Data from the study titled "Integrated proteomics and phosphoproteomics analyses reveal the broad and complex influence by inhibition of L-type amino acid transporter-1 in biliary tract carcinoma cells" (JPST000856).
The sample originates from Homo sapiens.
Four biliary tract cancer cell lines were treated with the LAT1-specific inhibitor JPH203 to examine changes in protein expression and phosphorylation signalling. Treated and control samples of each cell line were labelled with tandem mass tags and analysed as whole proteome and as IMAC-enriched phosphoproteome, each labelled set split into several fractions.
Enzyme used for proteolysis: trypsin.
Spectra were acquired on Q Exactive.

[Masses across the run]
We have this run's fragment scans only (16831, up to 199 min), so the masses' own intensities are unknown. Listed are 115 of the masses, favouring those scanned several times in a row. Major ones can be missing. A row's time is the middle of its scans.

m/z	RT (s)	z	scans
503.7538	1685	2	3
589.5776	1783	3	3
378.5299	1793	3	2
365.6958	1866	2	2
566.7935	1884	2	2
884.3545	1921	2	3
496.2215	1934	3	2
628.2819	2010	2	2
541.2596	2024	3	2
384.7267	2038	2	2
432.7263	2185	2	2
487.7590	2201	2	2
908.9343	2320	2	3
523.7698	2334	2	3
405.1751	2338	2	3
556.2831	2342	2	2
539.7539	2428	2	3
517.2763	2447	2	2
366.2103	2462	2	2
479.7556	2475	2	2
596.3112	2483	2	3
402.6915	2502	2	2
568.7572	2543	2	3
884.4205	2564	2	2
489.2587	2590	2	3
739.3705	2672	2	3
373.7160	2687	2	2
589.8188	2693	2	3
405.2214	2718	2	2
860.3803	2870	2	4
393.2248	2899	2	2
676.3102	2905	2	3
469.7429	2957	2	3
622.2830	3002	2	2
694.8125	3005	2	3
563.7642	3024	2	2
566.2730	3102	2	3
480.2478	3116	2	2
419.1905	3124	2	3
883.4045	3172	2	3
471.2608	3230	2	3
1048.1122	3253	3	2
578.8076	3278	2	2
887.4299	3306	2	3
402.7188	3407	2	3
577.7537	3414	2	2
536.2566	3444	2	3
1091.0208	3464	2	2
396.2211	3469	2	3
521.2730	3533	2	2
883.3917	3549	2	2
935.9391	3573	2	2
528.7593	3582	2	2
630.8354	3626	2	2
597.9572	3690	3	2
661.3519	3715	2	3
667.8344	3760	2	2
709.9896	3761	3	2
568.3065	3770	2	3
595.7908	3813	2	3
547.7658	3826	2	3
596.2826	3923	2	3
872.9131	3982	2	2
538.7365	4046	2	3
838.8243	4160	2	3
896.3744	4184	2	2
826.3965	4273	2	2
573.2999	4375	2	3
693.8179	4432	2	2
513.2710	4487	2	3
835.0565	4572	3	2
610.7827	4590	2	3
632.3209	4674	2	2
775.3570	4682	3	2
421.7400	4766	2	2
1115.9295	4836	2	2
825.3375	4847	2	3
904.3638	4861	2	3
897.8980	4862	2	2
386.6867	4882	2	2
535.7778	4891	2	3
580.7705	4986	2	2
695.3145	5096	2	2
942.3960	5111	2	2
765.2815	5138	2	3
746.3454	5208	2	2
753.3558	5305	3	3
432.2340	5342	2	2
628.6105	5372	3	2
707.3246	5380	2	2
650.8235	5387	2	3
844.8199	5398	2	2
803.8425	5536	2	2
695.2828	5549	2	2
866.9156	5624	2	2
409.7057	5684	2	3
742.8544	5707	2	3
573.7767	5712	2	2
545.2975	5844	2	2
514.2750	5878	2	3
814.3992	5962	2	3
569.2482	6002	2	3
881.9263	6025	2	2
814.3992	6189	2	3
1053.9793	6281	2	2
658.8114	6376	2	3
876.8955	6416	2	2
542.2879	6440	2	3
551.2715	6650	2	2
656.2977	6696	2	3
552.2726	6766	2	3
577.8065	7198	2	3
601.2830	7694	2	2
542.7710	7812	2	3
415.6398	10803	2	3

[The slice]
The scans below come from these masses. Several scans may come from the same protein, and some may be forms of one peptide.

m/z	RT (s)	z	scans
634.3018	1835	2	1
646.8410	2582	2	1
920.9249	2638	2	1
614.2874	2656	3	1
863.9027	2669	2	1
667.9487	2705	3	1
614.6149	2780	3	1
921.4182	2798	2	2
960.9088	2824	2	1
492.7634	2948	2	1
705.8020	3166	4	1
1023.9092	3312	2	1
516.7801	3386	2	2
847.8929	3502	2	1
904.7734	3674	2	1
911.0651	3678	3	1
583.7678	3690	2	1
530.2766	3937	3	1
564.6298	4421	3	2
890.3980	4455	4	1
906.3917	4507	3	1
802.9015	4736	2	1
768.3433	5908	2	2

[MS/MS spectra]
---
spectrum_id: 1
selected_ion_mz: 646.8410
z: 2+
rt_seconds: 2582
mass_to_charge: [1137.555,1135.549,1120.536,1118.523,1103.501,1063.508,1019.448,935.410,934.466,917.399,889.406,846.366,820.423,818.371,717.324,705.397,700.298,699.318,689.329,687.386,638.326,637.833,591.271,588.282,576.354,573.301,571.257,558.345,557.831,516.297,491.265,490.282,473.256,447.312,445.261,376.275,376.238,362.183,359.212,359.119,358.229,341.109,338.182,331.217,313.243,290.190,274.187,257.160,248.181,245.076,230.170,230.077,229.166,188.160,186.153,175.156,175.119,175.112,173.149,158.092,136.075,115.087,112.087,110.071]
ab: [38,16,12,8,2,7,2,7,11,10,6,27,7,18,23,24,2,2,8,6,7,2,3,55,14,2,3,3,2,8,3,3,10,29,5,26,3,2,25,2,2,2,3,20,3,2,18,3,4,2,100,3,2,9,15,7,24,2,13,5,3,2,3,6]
ID: [TMT6plex]-ENDEEAK[TMT6plex]
Estimated confidence: 99%
Fragment ions: 376.28 -> y1, 447.31 -> y2, 576.35 -> y3, 705.40 -> y4, 820.42 -> y5, 934.47 -> y6, 359.21 -> b1, 473.26 -> b2, 588.28 -> b3, 717.32 -> b4, 846.37 -> b5, 917.40 -> b6, 558.35 -> y3-H2O, 687.39 -> y4-H2O, 571.26 -> b3-NH3, 699.32 -> b4-H2O, 700.30 -> b4-NH3, 331.22 -> a1, 445.26 -> a2, 689.33 -> a4, 818.37 -> a5, 889.41 -> a6, 637.83 -> parent-H2O++, 638.33 -> parent-NH3++, 230.08 -> int(ND), 245.08 -> int(DE), 341.11 -> int(NDE-H2O), 359.12 -> int(NDE), 230.17 -> cleaved tag

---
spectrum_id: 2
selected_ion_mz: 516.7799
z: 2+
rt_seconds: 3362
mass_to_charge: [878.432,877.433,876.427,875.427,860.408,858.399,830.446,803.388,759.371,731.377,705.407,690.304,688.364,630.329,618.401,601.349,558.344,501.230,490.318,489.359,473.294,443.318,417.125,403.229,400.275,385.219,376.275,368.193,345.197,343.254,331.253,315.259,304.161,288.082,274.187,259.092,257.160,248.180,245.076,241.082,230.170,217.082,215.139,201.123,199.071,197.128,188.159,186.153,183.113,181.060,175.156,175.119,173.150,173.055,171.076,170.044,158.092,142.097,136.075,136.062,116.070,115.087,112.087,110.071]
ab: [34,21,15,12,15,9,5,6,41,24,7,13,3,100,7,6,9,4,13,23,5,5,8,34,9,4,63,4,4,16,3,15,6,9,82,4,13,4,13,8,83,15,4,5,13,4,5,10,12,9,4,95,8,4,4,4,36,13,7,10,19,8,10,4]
ID: [TMT6plex]-LGDDEVR
Estimated confidence: 98%
Fragment ions: 175.12 -> y1, 274.19 -> y2, 403.23 -> y3, 690.30 -> y6, 343.25 -> b1, 400.28 -> b2, 630.33 -> b4, 759.37 -> b5, 158.09 -> y1-NH3, 257.16 -> y2-NH3, 385.22 -> y3-H2O, 501.23 -> y4-NH3, 315.26 -> a1, 731.38 -> a5, 173.06 -> int(GD), 217.08 -> int(DE-CO), 245.08 -> int(DE), 288.08 -> int(GDD), 417.13 -> int(GDDE), 112.09 -> Imm-R-NH3, 230.17 -> cleaved tag

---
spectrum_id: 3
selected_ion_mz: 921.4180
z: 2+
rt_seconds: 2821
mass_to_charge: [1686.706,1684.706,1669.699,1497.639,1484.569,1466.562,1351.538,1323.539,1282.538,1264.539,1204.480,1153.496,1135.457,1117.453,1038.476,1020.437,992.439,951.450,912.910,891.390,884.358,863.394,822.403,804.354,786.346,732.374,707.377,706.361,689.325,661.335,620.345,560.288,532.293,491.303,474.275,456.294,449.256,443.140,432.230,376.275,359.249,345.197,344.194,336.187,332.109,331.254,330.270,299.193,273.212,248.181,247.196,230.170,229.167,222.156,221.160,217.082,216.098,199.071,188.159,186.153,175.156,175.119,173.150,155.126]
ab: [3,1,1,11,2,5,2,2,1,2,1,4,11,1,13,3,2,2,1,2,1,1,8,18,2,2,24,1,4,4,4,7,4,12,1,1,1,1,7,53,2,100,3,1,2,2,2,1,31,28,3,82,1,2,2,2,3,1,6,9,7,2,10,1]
ID: [TMT6plex]-N[Deamidated]SQEDSEDSEDK[TMT6plex]
Estimated confidence: 99%
Fragment ions: 376.28 -> y1, 491.30 -> y2, 620.35 -> y3, 707.38 -> y4, 822.40 -> y5, 951.45 -> y6, 1038.48 -> y7, 1153.50 -> y8, 1282.54 -> y9, 1497.64 -> y11, 345.20 -> b1, 432.23 -> b2, 560.29 -> b3, 689.33 -> b4, 804.35 -> b5, 891.39 -> b6, 1020.44 -> b7, 1135.46 -> b8, 1351.54 -> b10, 1466.56 -> b11, 359.25 -> y1-NH3, 474.28 -> y2-NH3, 1264.54 -> y9-H2O, 786.35 -> b5-H2O, 1117.45 -> b8-H2O, 1204.48 -> b9-H2O, 532.29 -> a3, 661.34 -> a4, 863.39 -> a6, 992.44 -> a7, 1323.54 -> a10, 912.91 -> parent-NH3++, 199.07 -> int(SE-H2O), 216.10 -> int(SQ), 217.08 -> int(SE), 332.11 -> int(EDS), 230.17 -> cleaved tag

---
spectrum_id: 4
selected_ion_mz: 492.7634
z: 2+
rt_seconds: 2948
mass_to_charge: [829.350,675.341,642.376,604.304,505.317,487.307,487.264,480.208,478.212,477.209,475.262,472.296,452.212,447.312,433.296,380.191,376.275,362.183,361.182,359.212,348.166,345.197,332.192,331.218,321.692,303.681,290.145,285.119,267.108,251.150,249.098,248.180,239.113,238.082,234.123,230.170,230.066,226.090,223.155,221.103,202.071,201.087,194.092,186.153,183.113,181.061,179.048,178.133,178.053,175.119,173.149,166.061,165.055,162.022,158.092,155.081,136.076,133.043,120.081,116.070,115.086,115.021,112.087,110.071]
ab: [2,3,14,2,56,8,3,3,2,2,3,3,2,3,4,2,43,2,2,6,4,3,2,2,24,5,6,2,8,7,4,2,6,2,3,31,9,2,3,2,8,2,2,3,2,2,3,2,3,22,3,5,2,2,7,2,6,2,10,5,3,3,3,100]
ID: not identified

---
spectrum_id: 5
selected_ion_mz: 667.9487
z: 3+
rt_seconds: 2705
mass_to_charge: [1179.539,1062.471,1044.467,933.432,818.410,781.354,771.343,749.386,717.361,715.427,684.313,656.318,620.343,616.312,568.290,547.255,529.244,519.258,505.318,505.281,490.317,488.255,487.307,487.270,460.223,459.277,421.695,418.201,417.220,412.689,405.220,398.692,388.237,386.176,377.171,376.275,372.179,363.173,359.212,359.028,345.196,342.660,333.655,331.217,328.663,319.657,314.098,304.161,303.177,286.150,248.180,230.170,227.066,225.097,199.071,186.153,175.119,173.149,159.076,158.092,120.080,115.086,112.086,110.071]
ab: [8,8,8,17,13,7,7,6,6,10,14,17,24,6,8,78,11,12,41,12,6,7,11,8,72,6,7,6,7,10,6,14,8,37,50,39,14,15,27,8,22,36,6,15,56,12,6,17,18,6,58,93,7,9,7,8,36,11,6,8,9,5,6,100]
ID: [TMT6plex]-DDSHSAEDS[Phospho]EDEK[TMT6plex]
Estimated confidence: 99%
Fragment ions: 376.28 -> y1, 505.32 -> y2, 620.34 -> y3, 749.39 -> y4, 345.20 -> b1, 460.22 -> b2, 547.26 -> b3, 684.31 -> b4, 342.66 -> b4++, 771.34 -> b5, 386.18 -> b5++, 421.70 -> b6++, 487.31 -> y2-H2O, 818.41 -> y5-H3PO4, 933.43 -> y6-H3PO4, 1062.47 -> y7-H3PO4, 529.24 -> b3-H2O, 333.66 -> b4-H2O++, 377.17 -> b5-H2O++, 412.69 -> b6-H2O++, 519.26 -> a3, 656.32 -> a4, 159.08 -> int(SA), 225.10 -> int(SH), 110.07 -> Imm-H, 230.17 -> cleaved tag

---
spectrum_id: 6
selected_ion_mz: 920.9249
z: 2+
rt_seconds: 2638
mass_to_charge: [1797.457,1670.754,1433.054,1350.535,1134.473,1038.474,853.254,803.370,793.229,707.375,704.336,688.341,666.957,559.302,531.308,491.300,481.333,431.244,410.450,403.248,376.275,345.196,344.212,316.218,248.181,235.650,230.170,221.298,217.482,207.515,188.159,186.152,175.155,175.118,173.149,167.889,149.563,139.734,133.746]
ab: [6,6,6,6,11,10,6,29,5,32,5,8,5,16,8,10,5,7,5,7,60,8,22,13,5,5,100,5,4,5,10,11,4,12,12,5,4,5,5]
Compared with scan 3, this peptide measures about 0.99 Da lighter. Recurring here: that scan's y1, y2, y4 and y7. Shifted by that mass: scan 3's b1 to 344.21, b2 to 431.24, b3 to 559.30, b4 to 688.34, b5 to 803.37.
ID: [TMT6plex]-NSQEDSEDSEDK[TMT6plex]
Estimated confidence: 99%
Fragment ions: 376.28 -> y1, 491.30 -> y2, 707.38 -> y4, 1038.47 -> y7, 344.21 -> b1, 431.24 -> b2, 559.30 -> b3, 688.34 -> b4, 803.37 -> b5, 1134.47 -> b8, 1350.54 -> b10, 316.22 -> a1, 403.25 -> a2, 531.31 -> a3, 230.17 -> cleaved tag

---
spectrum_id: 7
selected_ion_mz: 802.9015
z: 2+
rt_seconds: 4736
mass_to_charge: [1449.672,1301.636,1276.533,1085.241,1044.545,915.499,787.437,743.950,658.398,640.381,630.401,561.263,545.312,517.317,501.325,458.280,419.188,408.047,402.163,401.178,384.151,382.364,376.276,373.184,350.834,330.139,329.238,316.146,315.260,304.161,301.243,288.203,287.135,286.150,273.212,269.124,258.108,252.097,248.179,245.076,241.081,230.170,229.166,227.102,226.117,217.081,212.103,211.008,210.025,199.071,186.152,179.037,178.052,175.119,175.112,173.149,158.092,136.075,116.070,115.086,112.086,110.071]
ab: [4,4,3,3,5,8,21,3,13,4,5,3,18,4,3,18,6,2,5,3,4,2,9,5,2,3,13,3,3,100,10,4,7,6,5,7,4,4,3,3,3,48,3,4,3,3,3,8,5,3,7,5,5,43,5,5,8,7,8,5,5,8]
ID: [TMT6plex]-VESLEQEAAN[Deamidated]ER
Estimated confidence: 99%
Fragment ions: 175.12 -> y1, 304.16 -> y2, 419.19 -> y3, 561.26 -> y5, 329.24 -> b1, 458.28 -> b2, 545.31 -> b3, 658.40 -> b4, 787.44 -> b5, 915.50 -> b6, 1044.55 -> b7, 1301.64 -> b10, 158.09 -> y1-NH3, 286.15 -> y2-H2O, 287.14 -> y2-NH3, 401.18 -> y3-H2O, 402.16 -> y3-NH3, 640.38 -> b4-H2O, 301.24 -> a1, 517.32 -> a3, 630.40 -> a4, 199.07 -> int(ES-H2O), 217.08 -> int(ES), 245.08 -> int(N[Deamidated]E), 258.11 -> int(EQ), 112.09 -> Imm-R-NH3, 230.17 -> cleaved tag

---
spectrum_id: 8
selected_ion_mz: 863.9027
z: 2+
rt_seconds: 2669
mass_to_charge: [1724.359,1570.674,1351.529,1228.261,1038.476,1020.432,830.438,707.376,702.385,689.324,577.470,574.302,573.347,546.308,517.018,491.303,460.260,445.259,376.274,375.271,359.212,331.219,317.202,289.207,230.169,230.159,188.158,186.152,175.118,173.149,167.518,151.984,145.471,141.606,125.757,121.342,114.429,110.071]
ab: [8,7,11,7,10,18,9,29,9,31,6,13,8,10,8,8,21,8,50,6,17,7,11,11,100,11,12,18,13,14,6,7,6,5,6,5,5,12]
Against scan 6, the neutral mass is about 114.04 Da lighter. Recurring here: scan 6's y1, y2, y4 and y7. Moved by the same mass: scan 6's b2 to 317.20 (b1 here), b3 to 445.26 (b2 here), b4 to 574.30 (b3 here), b5 to 689.32 (b4 here), b8 to 1020.43 (b7 here).
ID: [TMT6plex]-SQEDSEDSEDK[TMT6plex]
Estimated confidence: 99%
Fragment ions: 376.27 -> y1, 491.30 -> y2, 707.38 -> y4, 1038.48 -> y7, 317.20 -> b1, 445.26 -> b2, 574.30 -> b3, 689.32 -> b4, 1020.43 -> b7, 1351.53 -> b10, 289.21 -> a1, 546.31 -> a3, 230.17 -> cleaved tag

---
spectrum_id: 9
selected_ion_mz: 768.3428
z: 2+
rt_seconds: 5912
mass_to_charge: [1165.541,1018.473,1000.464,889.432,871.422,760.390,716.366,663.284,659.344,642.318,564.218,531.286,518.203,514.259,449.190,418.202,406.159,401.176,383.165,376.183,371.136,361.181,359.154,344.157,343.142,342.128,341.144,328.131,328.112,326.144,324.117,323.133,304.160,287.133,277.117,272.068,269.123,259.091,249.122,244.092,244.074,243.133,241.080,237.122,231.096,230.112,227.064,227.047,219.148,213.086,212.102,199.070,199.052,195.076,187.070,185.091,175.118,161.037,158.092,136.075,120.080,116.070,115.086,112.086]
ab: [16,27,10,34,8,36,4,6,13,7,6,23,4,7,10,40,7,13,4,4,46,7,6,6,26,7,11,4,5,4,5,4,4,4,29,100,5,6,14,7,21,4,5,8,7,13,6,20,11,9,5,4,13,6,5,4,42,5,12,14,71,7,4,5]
ID: not identified

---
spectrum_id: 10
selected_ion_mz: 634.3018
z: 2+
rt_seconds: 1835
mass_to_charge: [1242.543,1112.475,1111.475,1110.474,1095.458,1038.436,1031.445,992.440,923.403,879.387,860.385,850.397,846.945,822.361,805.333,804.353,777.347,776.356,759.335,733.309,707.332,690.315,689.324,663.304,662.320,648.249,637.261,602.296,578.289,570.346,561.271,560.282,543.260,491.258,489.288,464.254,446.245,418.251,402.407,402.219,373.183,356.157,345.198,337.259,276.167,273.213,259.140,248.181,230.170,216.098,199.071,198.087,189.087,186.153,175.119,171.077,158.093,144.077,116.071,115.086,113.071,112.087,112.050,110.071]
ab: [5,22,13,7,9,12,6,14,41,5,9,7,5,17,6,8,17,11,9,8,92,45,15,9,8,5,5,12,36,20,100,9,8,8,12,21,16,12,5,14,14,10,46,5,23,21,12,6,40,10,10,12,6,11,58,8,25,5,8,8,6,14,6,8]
ID: [TMT6plex]-DTN[Deamidated]ESTNTR
Estimated confidence: 99%
Fragment ions: 175.12 -> y1, 276.17 -> y2, 491.26 -> y4, 578.29 -> y5, 707.33 -> y6, 822.36 -> y7, 923.40 -> y8, 345.20 -> b1, 446.25 -> b2, 561.27 -> b3, 690.32 -> b4, 777.35 -> b5, 992.44 -> b7, 158.09 -> y1-NH3, 259.14 -> y2-NH3, 373.18 -> y3-NH3, 560.28 -> y5-H2O, 689.32 -> y6-H2O, 804.35 -> y7-H2O, 805.33 -> y7-NH3, 543.26 -> b3-H2O, 759.34 -> b5-H2O, 860.39 -> b6-H2O, 418.25 -> a2, 662.32 -> a4, 171.08 -> int(ST-H2O), 189.09 -> int(ST), 198.09 -> int(TN-H2O), 216.10 -> int(TN), 112.09 -> Imm-R-NH3, 230.17 -> cleaved tag

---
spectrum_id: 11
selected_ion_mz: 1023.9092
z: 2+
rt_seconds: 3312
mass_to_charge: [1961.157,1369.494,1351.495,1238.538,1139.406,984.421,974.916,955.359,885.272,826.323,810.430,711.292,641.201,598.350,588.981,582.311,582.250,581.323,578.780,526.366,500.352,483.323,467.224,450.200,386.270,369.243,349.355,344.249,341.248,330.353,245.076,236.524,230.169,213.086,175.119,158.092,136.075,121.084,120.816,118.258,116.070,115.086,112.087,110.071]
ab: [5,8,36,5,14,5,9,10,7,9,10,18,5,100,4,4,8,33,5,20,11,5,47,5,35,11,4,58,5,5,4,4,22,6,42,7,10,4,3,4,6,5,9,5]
ID: [TMT6plex]-RPDPDS[Phospho]DEDEDYER
Estimated confidence: 99%
Fragment ions: 175.12 -> y1, 467.22 -> y3, 582.25 -> y4, 711.29 -> y5, 826.32 -> y6, 955.36 -> y7, 386.27 -> b1, 483.32 -> b2, 598.35 -> b3, 810.43 -> b5, 158.09 -> y1-NH3, 450.20 -> y3-NH3, 1139.41 -> y9-H3PO4, 1351.50 -> y11-H3PO4, 581.32 -> b3-NH3, 1238.54 -> b9-H3PO4, 974.92 -> parent-H3PO4++, 213.09 -> int(PD), 245.08 -> int(DE), 112.09 -> Imm-R-NH3, 136.08 -> Imm-Y, 230.17 -> cleaved tag

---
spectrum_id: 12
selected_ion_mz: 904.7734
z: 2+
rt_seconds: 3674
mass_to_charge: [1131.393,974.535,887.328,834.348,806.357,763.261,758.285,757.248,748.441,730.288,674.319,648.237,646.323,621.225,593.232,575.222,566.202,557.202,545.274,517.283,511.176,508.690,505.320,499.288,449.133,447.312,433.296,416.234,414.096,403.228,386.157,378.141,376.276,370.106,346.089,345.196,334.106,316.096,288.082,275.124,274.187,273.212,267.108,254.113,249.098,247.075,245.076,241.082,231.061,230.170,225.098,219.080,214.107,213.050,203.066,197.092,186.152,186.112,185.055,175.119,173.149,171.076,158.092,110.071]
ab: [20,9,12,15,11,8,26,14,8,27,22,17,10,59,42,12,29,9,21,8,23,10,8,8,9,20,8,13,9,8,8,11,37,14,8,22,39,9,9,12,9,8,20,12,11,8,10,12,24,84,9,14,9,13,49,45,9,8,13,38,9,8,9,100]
ID: unassigned
A peptide near this m/z would explain some peaks: [TMT6plex]-DAEEC[Carbamidomethyl]PETAEAK[TMT6plex] (2+), giving 376.28 -> y1, 416.23 -> b2, 447.31 -> y2, 545.27 -> b3, 674.32 -> b4, 748.44 -> y5, 834.35 -> b5, 974.54 -> y7

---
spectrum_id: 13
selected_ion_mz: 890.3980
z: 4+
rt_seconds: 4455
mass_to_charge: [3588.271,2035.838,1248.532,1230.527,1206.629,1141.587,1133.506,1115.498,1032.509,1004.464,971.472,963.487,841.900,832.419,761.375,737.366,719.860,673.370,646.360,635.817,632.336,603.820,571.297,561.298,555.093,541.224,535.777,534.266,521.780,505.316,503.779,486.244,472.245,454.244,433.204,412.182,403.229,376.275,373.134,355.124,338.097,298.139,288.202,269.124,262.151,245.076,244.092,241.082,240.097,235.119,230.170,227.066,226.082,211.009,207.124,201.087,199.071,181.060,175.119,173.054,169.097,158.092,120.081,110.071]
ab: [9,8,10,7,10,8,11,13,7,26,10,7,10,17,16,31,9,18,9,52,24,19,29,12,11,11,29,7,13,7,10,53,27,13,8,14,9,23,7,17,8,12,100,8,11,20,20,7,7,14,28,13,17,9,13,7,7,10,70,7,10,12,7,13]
ID: [TMT6plex]-TAM[Oxidation]STPHVAEPAENEQDEQDEN[Deamidated]GAEASADLR
Estimated confidence: 95%
Fragment ions: 175.12 -> y1, 288.20 -> y2, 403.23 -> y3, 561.30 -> y5, 632.34 -> y6, 761.38 -> y7, 832.42 -> y8, 1004.46 -> y10, 1133.51 -> y11, 1248.53 -> y12, 737.37 -> b5, 971.47 -> b7, 486.24 -> b7++, 535.78 -> b8++, 1141.59 -> b9, 571.30 -> b9++, 635.82 -> b10++, 719.86 -> b12++, 158.09 -> y1-NH3, 1115.50 -> y11-H2O, 1230.53 -> y12-H2O, 673.37 -> b5-CH4SO, 1206.63 -> b10-CH4SO, 169.10 -> int(PA), 173.05 -> int(N[Deamidated]G), 201.09 -> int(AE), 207.12 -> int(PH-CO), 226.08 -> int(EN-H2O), 227.07 -> int(DE-H2O), 235.12 -> int(PH), 244.09 -> int(EN), 245.08 -> int(DE), 298.14 -> int(AEP), 355.12 -> int(ENE-H2O), 373.13 -> int(ENE), 412.18 -> int(PAEN), 534.27 -> int(PHVAE), 541.22 -> int(PAENE), 110.07 -> Imm-H, 230.17 -> cleaved tag

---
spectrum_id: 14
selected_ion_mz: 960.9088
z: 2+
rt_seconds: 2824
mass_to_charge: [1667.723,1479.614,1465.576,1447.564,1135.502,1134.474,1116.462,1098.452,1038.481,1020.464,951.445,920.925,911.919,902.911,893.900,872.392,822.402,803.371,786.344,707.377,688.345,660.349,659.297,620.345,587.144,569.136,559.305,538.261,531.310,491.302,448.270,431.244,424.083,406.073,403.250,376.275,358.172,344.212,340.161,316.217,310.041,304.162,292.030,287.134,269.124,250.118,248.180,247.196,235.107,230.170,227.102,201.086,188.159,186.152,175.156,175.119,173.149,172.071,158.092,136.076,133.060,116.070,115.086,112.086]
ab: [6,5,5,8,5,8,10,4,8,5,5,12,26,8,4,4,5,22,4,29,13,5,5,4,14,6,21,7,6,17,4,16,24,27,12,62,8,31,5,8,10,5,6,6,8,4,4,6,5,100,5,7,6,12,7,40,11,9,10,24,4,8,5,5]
Relative to scan 6, this peptide measures about 79.97 Da heavier. The peaks in common include scan 6's b1, b2, b3, b4, b5, y1, y2 and y4.
ID: [TMT6plex]-NSQEDS[Phospho]EDSEDK[TMT6plex]
Estimated confidence: 99%
Fragment ions: 376.28 -> y1, 491.30 -> y2, 620.35 -> y3, 707.38 -> y4, 822.40 -> y5, 951.45 -> y6, 344.21 -> b1, 431.24 -> b2, 559.31 -> b3, 688.35 -> b4, 803.37 -> b5, 1020.46 -> y7-H3PO4, 1135.50 -> y8-H3PO4, 1479.61 -> y11-H3PO4, 786.34 -> b5-NH3, 872.39 -> b6-H3PO4, 1116.46 -> b8-H3PO4, 1447.56 -> b11-H3PO4, 316.22 -> a1, 403.25 -> a2, 531.31 -> a3, 660.35 -> a4, 911.92 -> parent-H3PO4++, 230.17 -> cleaved tag

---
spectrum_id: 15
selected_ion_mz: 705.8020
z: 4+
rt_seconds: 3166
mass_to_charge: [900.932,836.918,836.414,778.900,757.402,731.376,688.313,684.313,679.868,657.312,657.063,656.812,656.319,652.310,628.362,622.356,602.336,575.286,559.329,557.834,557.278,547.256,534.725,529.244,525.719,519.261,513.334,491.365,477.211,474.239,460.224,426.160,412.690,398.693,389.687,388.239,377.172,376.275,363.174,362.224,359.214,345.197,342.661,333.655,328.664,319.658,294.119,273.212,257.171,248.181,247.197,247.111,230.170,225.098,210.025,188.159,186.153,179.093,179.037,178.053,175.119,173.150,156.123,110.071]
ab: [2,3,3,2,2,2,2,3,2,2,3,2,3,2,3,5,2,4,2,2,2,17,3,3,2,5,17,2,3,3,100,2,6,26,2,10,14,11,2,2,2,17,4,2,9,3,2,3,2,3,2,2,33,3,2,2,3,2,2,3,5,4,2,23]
Relative to scan 5, the neutral mass is about 818.35 Da heavier. Shared peaks include that scan's b1, b2, b3, b4, b4++ and y1.
ID: [TMT6plex]-DDSHS[Phospho]AEDS[Phospho]EDEK[TMT6plex]EDHK[TMT6plex]
Estimated confidence: 98%
Fragment ions: 376.28 -> y1, 513.33 -> y2, 257.17 -> y2++, 628.36 -> y3, 757.40 -> y4, 557.83 -> y5++, 622.36 -> y6++, 679.87 -> y7++, 345.20 -> b1, 460.22 -> b2, 547.26 -> b3, 684.31 -> b4, 342.66 -> b4++, 426.16 -> b5++, 778.90 -> y9-H3PO4++, 836.41 -> y10-H3PO4++, 900.93 -> y11-H3PO4++, 529.24 -> b3-H2O, 333.66 -> b4-H2O++, 377.17 -> b5-H3PO4++, 412.69 -> b6-H3PO4++, 477.21 -> b7-H3PO4++, 534.73 -> b8-H3PO4++, 519.26 -> a3, 656.32 -> a4, 225.10 -> int(SH), 602.34 -> int(DEK[TMT6plex]), 731.38 -> int(EDEK[TMT6plex]), 110.07 -> Imm-H, 230.17 -> cleaved tag, 836.92 -> y10-H3PO4++ M+1

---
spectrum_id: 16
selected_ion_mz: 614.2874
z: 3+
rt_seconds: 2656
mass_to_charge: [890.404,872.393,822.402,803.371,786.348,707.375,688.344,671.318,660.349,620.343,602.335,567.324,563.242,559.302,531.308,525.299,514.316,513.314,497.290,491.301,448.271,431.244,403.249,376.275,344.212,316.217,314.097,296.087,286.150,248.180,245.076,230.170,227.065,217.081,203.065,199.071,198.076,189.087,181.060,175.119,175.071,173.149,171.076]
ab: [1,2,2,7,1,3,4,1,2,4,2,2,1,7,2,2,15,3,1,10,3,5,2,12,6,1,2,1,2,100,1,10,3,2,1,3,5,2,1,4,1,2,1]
Same neutral mass as scan 6, at another charge and at about the same time. The peaks in common include scan 6's b1, b2, b3, b4, b5, y1, y2 and y4.
ID: [TMT6plex]-NSQEDSEDSEDK[TMT6plex]
Estimated confidence: 99%
Fragment ions: 376.28 -> y1, 491.30 -> y2, 620.34 -> y3, 707.38 -> y4, 822.40 -> y5, 344.21 -> b1, 431.24 -> b2, 559.30 -> b3, 688.34 -> b4, 803.37 -> b5, 890.40 -> b6, 602.34 -> y3-H2O, 671.32 -> b4-NH3, 786.35 -> b5-NH3, 872.39 -> b6-H2O, 316.22 -> a1, 403.25 -> a2, 531.31 -> a3, 660.35 -> a4, 230.17 -> cleaved tag

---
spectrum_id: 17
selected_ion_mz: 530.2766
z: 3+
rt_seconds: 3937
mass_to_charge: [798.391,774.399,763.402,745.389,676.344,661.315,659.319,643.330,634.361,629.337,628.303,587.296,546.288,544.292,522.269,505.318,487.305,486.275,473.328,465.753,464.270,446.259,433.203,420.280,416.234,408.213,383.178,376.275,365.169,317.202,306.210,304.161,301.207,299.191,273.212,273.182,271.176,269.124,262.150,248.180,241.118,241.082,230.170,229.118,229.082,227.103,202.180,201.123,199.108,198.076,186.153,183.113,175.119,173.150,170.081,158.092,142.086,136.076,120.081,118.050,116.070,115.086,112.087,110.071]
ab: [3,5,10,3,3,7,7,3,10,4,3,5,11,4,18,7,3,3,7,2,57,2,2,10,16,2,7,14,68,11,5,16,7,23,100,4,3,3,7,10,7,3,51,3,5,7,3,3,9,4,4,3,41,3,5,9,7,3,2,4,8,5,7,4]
ID: [TMT6plex]-ADQDRLDLEER
Estimated confidence: 99%
Fragment ions: 175.12 -> y1, 304.16 -> y2, 433.20 -> y3, 546.29 -> y4, 661.32 -> y5, 774.40 -> y6, 465.75 -> y7++, 587.30 -> y9++, 301.21 -> b1, 416.23 -> b2, 544.29 -> b3, 659.32 -> b4, 408.21 -> b5++, 522.27 -> b7++, 643.33 -> b9++, 158.09 -> y1-NH3, 798.39 -> b5-NH3, 273.21 -> a1, 112.09 -> Imm-R-NH3, 230.17 -> cleaved tag

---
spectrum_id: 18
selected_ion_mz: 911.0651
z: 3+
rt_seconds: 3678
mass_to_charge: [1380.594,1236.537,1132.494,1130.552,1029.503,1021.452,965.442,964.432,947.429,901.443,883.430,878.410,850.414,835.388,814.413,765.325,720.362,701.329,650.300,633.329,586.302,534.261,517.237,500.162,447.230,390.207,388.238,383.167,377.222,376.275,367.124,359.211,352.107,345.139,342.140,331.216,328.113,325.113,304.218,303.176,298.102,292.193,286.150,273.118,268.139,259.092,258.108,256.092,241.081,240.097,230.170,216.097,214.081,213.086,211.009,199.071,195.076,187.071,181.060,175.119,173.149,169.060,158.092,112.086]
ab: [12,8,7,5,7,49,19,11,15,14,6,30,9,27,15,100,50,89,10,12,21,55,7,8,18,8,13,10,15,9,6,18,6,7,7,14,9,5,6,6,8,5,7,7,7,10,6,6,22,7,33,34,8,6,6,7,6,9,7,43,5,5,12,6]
ID: [TMT6plex]-GTM[Oxidation]DDISQEEGSSQGEDSVSGSQR
Estimated confidence: 99%
Fragment ions: 175.12 -> y1, 303.18 -> y2, 390.21 -> y3, 447.23 -> y4, 534.26 -> y5, 633.33 -> y6, 720.36 -> y7, 835.39 -> y8, 964.43 -> y9, 1021.45 -> y10, 1236.54 -> y12, 1380.59 -> y14, 388.24 -> b2, 650.30 -> b4, 765.33 -> b5, 878.41 -> b6, 965.44 -> b7, 158.09 -> y1-NH3, 286.15 -> y2-NH3, 517.24 -> y5-NH3, 586.30 -> b4-CH4SO, 701.33 -> b5-CH4SO, 814.41 -> b6-CH4SO, 901.44 -> b7-CH4SO, 947.43 -> b7-H2O, 1029.50 -> b8-CH4SO, 850.41 -> a6, 169.06 -> int(EG-H2O), 187.07 -> int(EG), 216.10 -> int(SQ), 240.10 -> int(QE-H2O), 241.08 -> int(EE-H2O), 258.11 -> int(QE), 259.09 -> int(EE), 273.12 -> int(SQG), 345.14 -> int(SQE), 112.09 -> Imm-R-NH3, 230.17 -> cleaved tag

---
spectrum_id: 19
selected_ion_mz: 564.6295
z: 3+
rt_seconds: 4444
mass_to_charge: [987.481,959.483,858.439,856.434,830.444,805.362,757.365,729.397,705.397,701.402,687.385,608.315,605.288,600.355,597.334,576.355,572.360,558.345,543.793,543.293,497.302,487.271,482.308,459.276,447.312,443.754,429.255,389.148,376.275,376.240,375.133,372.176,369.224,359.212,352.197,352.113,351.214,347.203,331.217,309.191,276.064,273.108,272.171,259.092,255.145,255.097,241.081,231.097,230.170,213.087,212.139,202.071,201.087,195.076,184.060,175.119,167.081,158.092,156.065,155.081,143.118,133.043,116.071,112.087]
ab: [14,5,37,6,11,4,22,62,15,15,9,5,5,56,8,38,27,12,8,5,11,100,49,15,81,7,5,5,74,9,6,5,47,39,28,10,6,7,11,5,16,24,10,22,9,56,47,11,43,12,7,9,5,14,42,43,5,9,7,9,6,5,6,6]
ID: [TMT6plex]-EQLEEEEEAK[TMT6plex]
Estimated confidence: 99%
Fragment ions: 376.28 -> y1, 447.31 -> y2, 576.36 -> y3, 705.40 -> y4, 359.21 -> b1, 487.27 -> b2, 600.36 -> b3, 729.40 -> b4, 858.44 -> b5, 987.48 -> b6, 558.35 -> y3-H2O, 687.39 -> y4-H2O, 331.22 -> a1, 459.28 -> a2, 572.36 -> a3, 701.40 -> a4, 830.44 -> a5, 959.48 -> a6, 201.09 -> int(EA), 231.10 -> int(EE-CO), 241.08 -> int(EE-H2O), 259.09 -> int(EE), 372.18 -> int(LEE), 230.17 -> cleaved tag

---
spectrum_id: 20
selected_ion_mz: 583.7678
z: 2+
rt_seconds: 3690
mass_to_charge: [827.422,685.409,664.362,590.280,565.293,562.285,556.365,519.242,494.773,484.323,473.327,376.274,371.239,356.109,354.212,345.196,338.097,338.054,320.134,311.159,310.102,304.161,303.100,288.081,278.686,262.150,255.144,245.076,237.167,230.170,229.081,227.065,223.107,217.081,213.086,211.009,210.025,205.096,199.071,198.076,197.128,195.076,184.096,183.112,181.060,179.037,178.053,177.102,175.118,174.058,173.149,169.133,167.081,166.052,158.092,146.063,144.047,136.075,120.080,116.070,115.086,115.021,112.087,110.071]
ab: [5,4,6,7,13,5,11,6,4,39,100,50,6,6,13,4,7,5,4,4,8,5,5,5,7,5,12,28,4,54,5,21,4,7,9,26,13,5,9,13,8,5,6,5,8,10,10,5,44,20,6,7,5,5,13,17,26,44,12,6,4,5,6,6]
ID: [Acetyl]-MEDEM[Oxidation]PK[TMT6plex]
Estimated confidence: 95%
Fragment ions: 376.27 -> y1, 473.33 -> y2, 174.06 -> b1, 303.10 -> b2, 556.37 -> y3-CH4SO, 685.41 -> y4-CH4SO, 146.06 -> a1, 230.17 -> cleaved tag

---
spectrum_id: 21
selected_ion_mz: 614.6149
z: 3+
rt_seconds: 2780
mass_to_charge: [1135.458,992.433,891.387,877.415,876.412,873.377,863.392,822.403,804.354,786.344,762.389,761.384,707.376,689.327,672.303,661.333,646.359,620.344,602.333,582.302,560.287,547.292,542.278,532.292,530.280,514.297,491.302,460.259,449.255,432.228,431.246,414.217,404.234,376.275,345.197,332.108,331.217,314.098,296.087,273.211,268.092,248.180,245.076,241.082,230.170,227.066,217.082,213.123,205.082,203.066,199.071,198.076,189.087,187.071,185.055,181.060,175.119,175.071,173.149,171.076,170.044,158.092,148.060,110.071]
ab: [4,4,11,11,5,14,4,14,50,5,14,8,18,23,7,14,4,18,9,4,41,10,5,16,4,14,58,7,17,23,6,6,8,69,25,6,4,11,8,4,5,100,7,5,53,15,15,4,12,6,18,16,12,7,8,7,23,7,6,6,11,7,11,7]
The same neutral mass as scan 3, in a different charge state. The peaks in common include that scan's b5, b6, b8, y1, y2, y3, y4 and y5.
ID: [TMT6plex]-N[Deamidated]SQEDSEDSEDK[TMT6plex]
Estimated confidence: 98%
Fragment ions: 376.28 -> y1, 491.30 -> y2, 620.34 -> y3, 707.38 -> y4, 822.40 -> y5, 345.20 -> b1, 432.23 -> b2, 560.29 -> b3, 689.33 -> b4, 804.35 -> b5, 891.39 -> b6, 1135.46 -> b8, 602.33 -> y3-H2O, 414.22 -> b2-H2O, 542.28 -> b3-H2O, 672.30 -> b4-NH3, 786.34 -> b5-H2O, 873.38 -> b6-H2O, 404.23 -> a2, 532.29 -> a3, 661.33 -> a4, 863.39 -> a6, 175.07 -> int(DS-CO), 185.06 -> int(DS-H2O), 189.09 -> int(SE-CO), 199.07 -> int(SE-H2O), 203.07 -> int(DS), 217.08 -> int(SE), 227.07 -> int(ED-H2O), 245.08 -> int(ED), 314.10 -> int(EDS-H2O), 332.11 -> int(EDS), 230.17 -> cleaved tag

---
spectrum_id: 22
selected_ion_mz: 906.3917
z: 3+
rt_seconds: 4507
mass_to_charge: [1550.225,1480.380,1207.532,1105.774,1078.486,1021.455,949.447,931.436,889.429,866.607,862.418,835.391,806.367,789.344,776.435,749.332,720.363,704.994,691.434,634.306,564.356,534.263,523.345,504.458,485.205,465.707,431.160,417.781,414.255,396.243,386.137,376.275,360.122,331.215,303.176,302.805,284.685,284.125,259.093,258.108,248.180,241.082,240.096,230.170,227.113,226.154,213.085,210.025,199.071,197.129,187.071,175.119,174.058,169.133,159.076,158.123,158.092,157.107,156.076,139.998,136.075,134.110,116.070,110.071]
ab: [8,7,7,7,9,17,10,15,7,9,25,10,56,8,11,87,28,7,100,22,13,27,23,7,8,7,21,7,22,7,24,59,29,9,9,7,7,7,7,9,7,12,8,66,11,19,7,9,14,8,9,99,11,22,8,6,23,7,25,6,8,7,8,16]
ID: [TMT6plex]-GTMDDISQ[Deamidated]EEGSSQGEDSVSGSQR picked at isotope +1
Estimated confidence: 65%
Next best: [TMT6plex]-GTMDDISQ[Deamidated]EEGSSQ[Deamidated]GEDSVSGSQR (confidence 25%)
Fragment ions, taking the likeliest candidate: 175.12 -> y1, 303.18 -> y2, 534.26 -> y5, 720.36 -> y7, 835.39 -> y8, 1021.46 -> y10, 634.31 -> b4, 749.33 -> b5, 862.42 -> b6, 949.45 -> b7, 1078.49 -> b8, 1207.53 -> b9, 157.11 -> y1-H2O, 158.09 -> y1-NH3, 931.44 -> b7-H2O, 230.17 -> cleaved tag

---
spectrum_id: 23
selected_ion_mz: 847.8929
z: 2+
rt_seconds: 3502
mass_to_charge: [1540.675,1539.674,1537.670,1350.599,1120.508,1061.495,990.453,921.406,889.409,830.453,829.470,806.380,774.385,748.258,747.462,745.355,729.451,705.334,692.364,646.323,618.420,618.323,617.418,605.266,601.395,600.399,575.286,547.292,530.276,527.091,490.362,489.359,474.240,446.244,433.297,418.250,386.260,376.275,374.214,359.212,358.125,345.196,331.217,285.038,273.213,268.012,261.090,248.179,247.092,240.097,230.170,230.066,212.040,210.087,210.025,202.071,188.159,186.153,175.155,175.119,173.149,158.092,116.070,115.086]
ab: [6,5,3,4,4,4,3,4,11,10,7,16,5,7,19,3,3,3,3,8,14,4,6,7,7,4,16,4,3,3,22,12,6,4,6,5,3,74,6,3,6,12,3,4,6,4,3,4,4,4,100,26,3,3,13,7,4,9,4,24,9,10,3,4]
ID: [TMT6plex]-DTEAQDTAMEQAR
Estimated confidence: 99%
Fragment ions: 175.12 -> y1, 374.21 -> y3, 705.33 -> y6, 806.38 -> y7, 921.41 -> y8, 1120.51 -> y10, 1350.60 -> y12, 345.20 -> b1, 446.24 -> b2, 575.29 -> b3, 646.32 -> b4, 774.39 -> b5, 889.41 -> b6, 990.45 -> b7, 1061.50 -> b8, 158.09 -> y1-NH3, 418.25 -> a2, 547.29 -> a3, 230.17 -> cleaved tag

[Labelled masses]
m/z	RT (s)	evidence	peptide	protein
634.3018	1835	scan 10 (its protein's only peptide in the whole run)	[TMT6plex]-DTN[Deamidated]ESTNTR	TMED10 (rests on one peptide)
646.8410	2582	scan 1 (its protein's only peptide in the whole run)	[TMT6plex]-ENDEEAK[TMT6plex]	POGLUT3 (rests on one peptide)
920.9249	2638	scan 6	[TMT6plex]-NSQEDSEDSEDK[TMT6plex]	NUCKS1
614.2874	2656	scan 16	[TMT6plex]-NSQEDSEDSEDK[TMT6plex]	NUCKS1
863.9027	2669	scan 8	[TMT6plex]-SQEDSEDSEDK[TMT6plex]	NUCKS1
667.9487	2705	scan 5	[TMT6plex]-DDSHSAEDS[Phospho]EDEK[TMT6plex]	NUCKS1
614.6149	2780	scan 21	[TMT6plex]-N[Deamidated]SQEDSEDSEDK[TMT6plex]	NUCKS1
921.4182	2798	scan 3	[TMT6plex]-N[Deamidated]SQEDSEDSEDK[TMT6plex]	NUCKS1
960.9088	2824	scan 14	[TMT6plex]-NSQEDS[Phospho]EDSEDK[TMT6plex]	NUCKS1
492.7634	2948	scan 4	unlabelled	-
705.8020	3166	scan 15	[TMT6plex]-DDSHS[Phospho]AEDS[Phospho]EDEK[TMT6plex]EDHK[TMT6plex]	NUCKS1
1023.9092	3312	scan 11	[TMT6plex]-RPDPDS[Phospho]DEDEDYER	RBM17
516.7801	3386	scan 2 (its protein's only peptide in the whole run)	[TMT6plex]-LGDDEVR	CAPRIN1 (rests on one peptide)
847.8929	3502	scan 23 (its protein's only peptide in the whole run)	[TMT6plex]-DTEAQDTAMEQAR	HAUS5 (rests on one peptide)
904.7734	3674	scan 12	unlabelled	-
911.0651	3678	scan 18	[TMT6plex]-GTM[Oxidation]DDISQEEGSSQGEDSVSGSQR	SMC1A
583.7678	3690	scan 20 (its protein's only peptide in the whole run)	[Acetyl]-MEDEM[Oxidation]PK[TMT6plex]	TIA1 (rests on one peptide)
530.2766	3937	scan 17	[TMT6plex]-ADQDRLDLEER	SMC1A
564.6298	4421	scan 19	[TMT6plex]-EQLEEEEEAK[TMT6plex]	MYH9
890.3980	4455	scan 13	[TMT6plex]-TAM[Oxidation]STPHVAEPAENEQDEQDEN[Deamidated]GAEASADLR	MSN
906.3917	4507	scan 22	[TMT6plex]-GTMDDISQ[Deamidated]EEGSSQGEDSVSGSQR picked at isotope +1 (uncertain)	SMC1A
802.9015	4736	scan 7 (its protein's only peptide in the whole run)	[TMT6plex]-VESLEQEAAN[Deamidated]ER	APP (rests on one peptide)
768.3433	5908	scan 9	unlabelled	-

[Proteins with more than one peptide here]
- Scans 3, 5, 6, 8, 14, 15, 16 and 21: 4 peptides of Nuclear ubiquitous casein and cyclin-dependent kinase substrate 1 (NUCKS1, Q9H1E3). These scans cover residues 53-64 and 71-87 of its 243 residues.
- Scans 17, 18 and 22: 2 peptides of Structural maintenance of chromosomes protein 1A (SMC1A, Q14683). These scans cover residues 402-412 and 945-968 of its 1233 residues.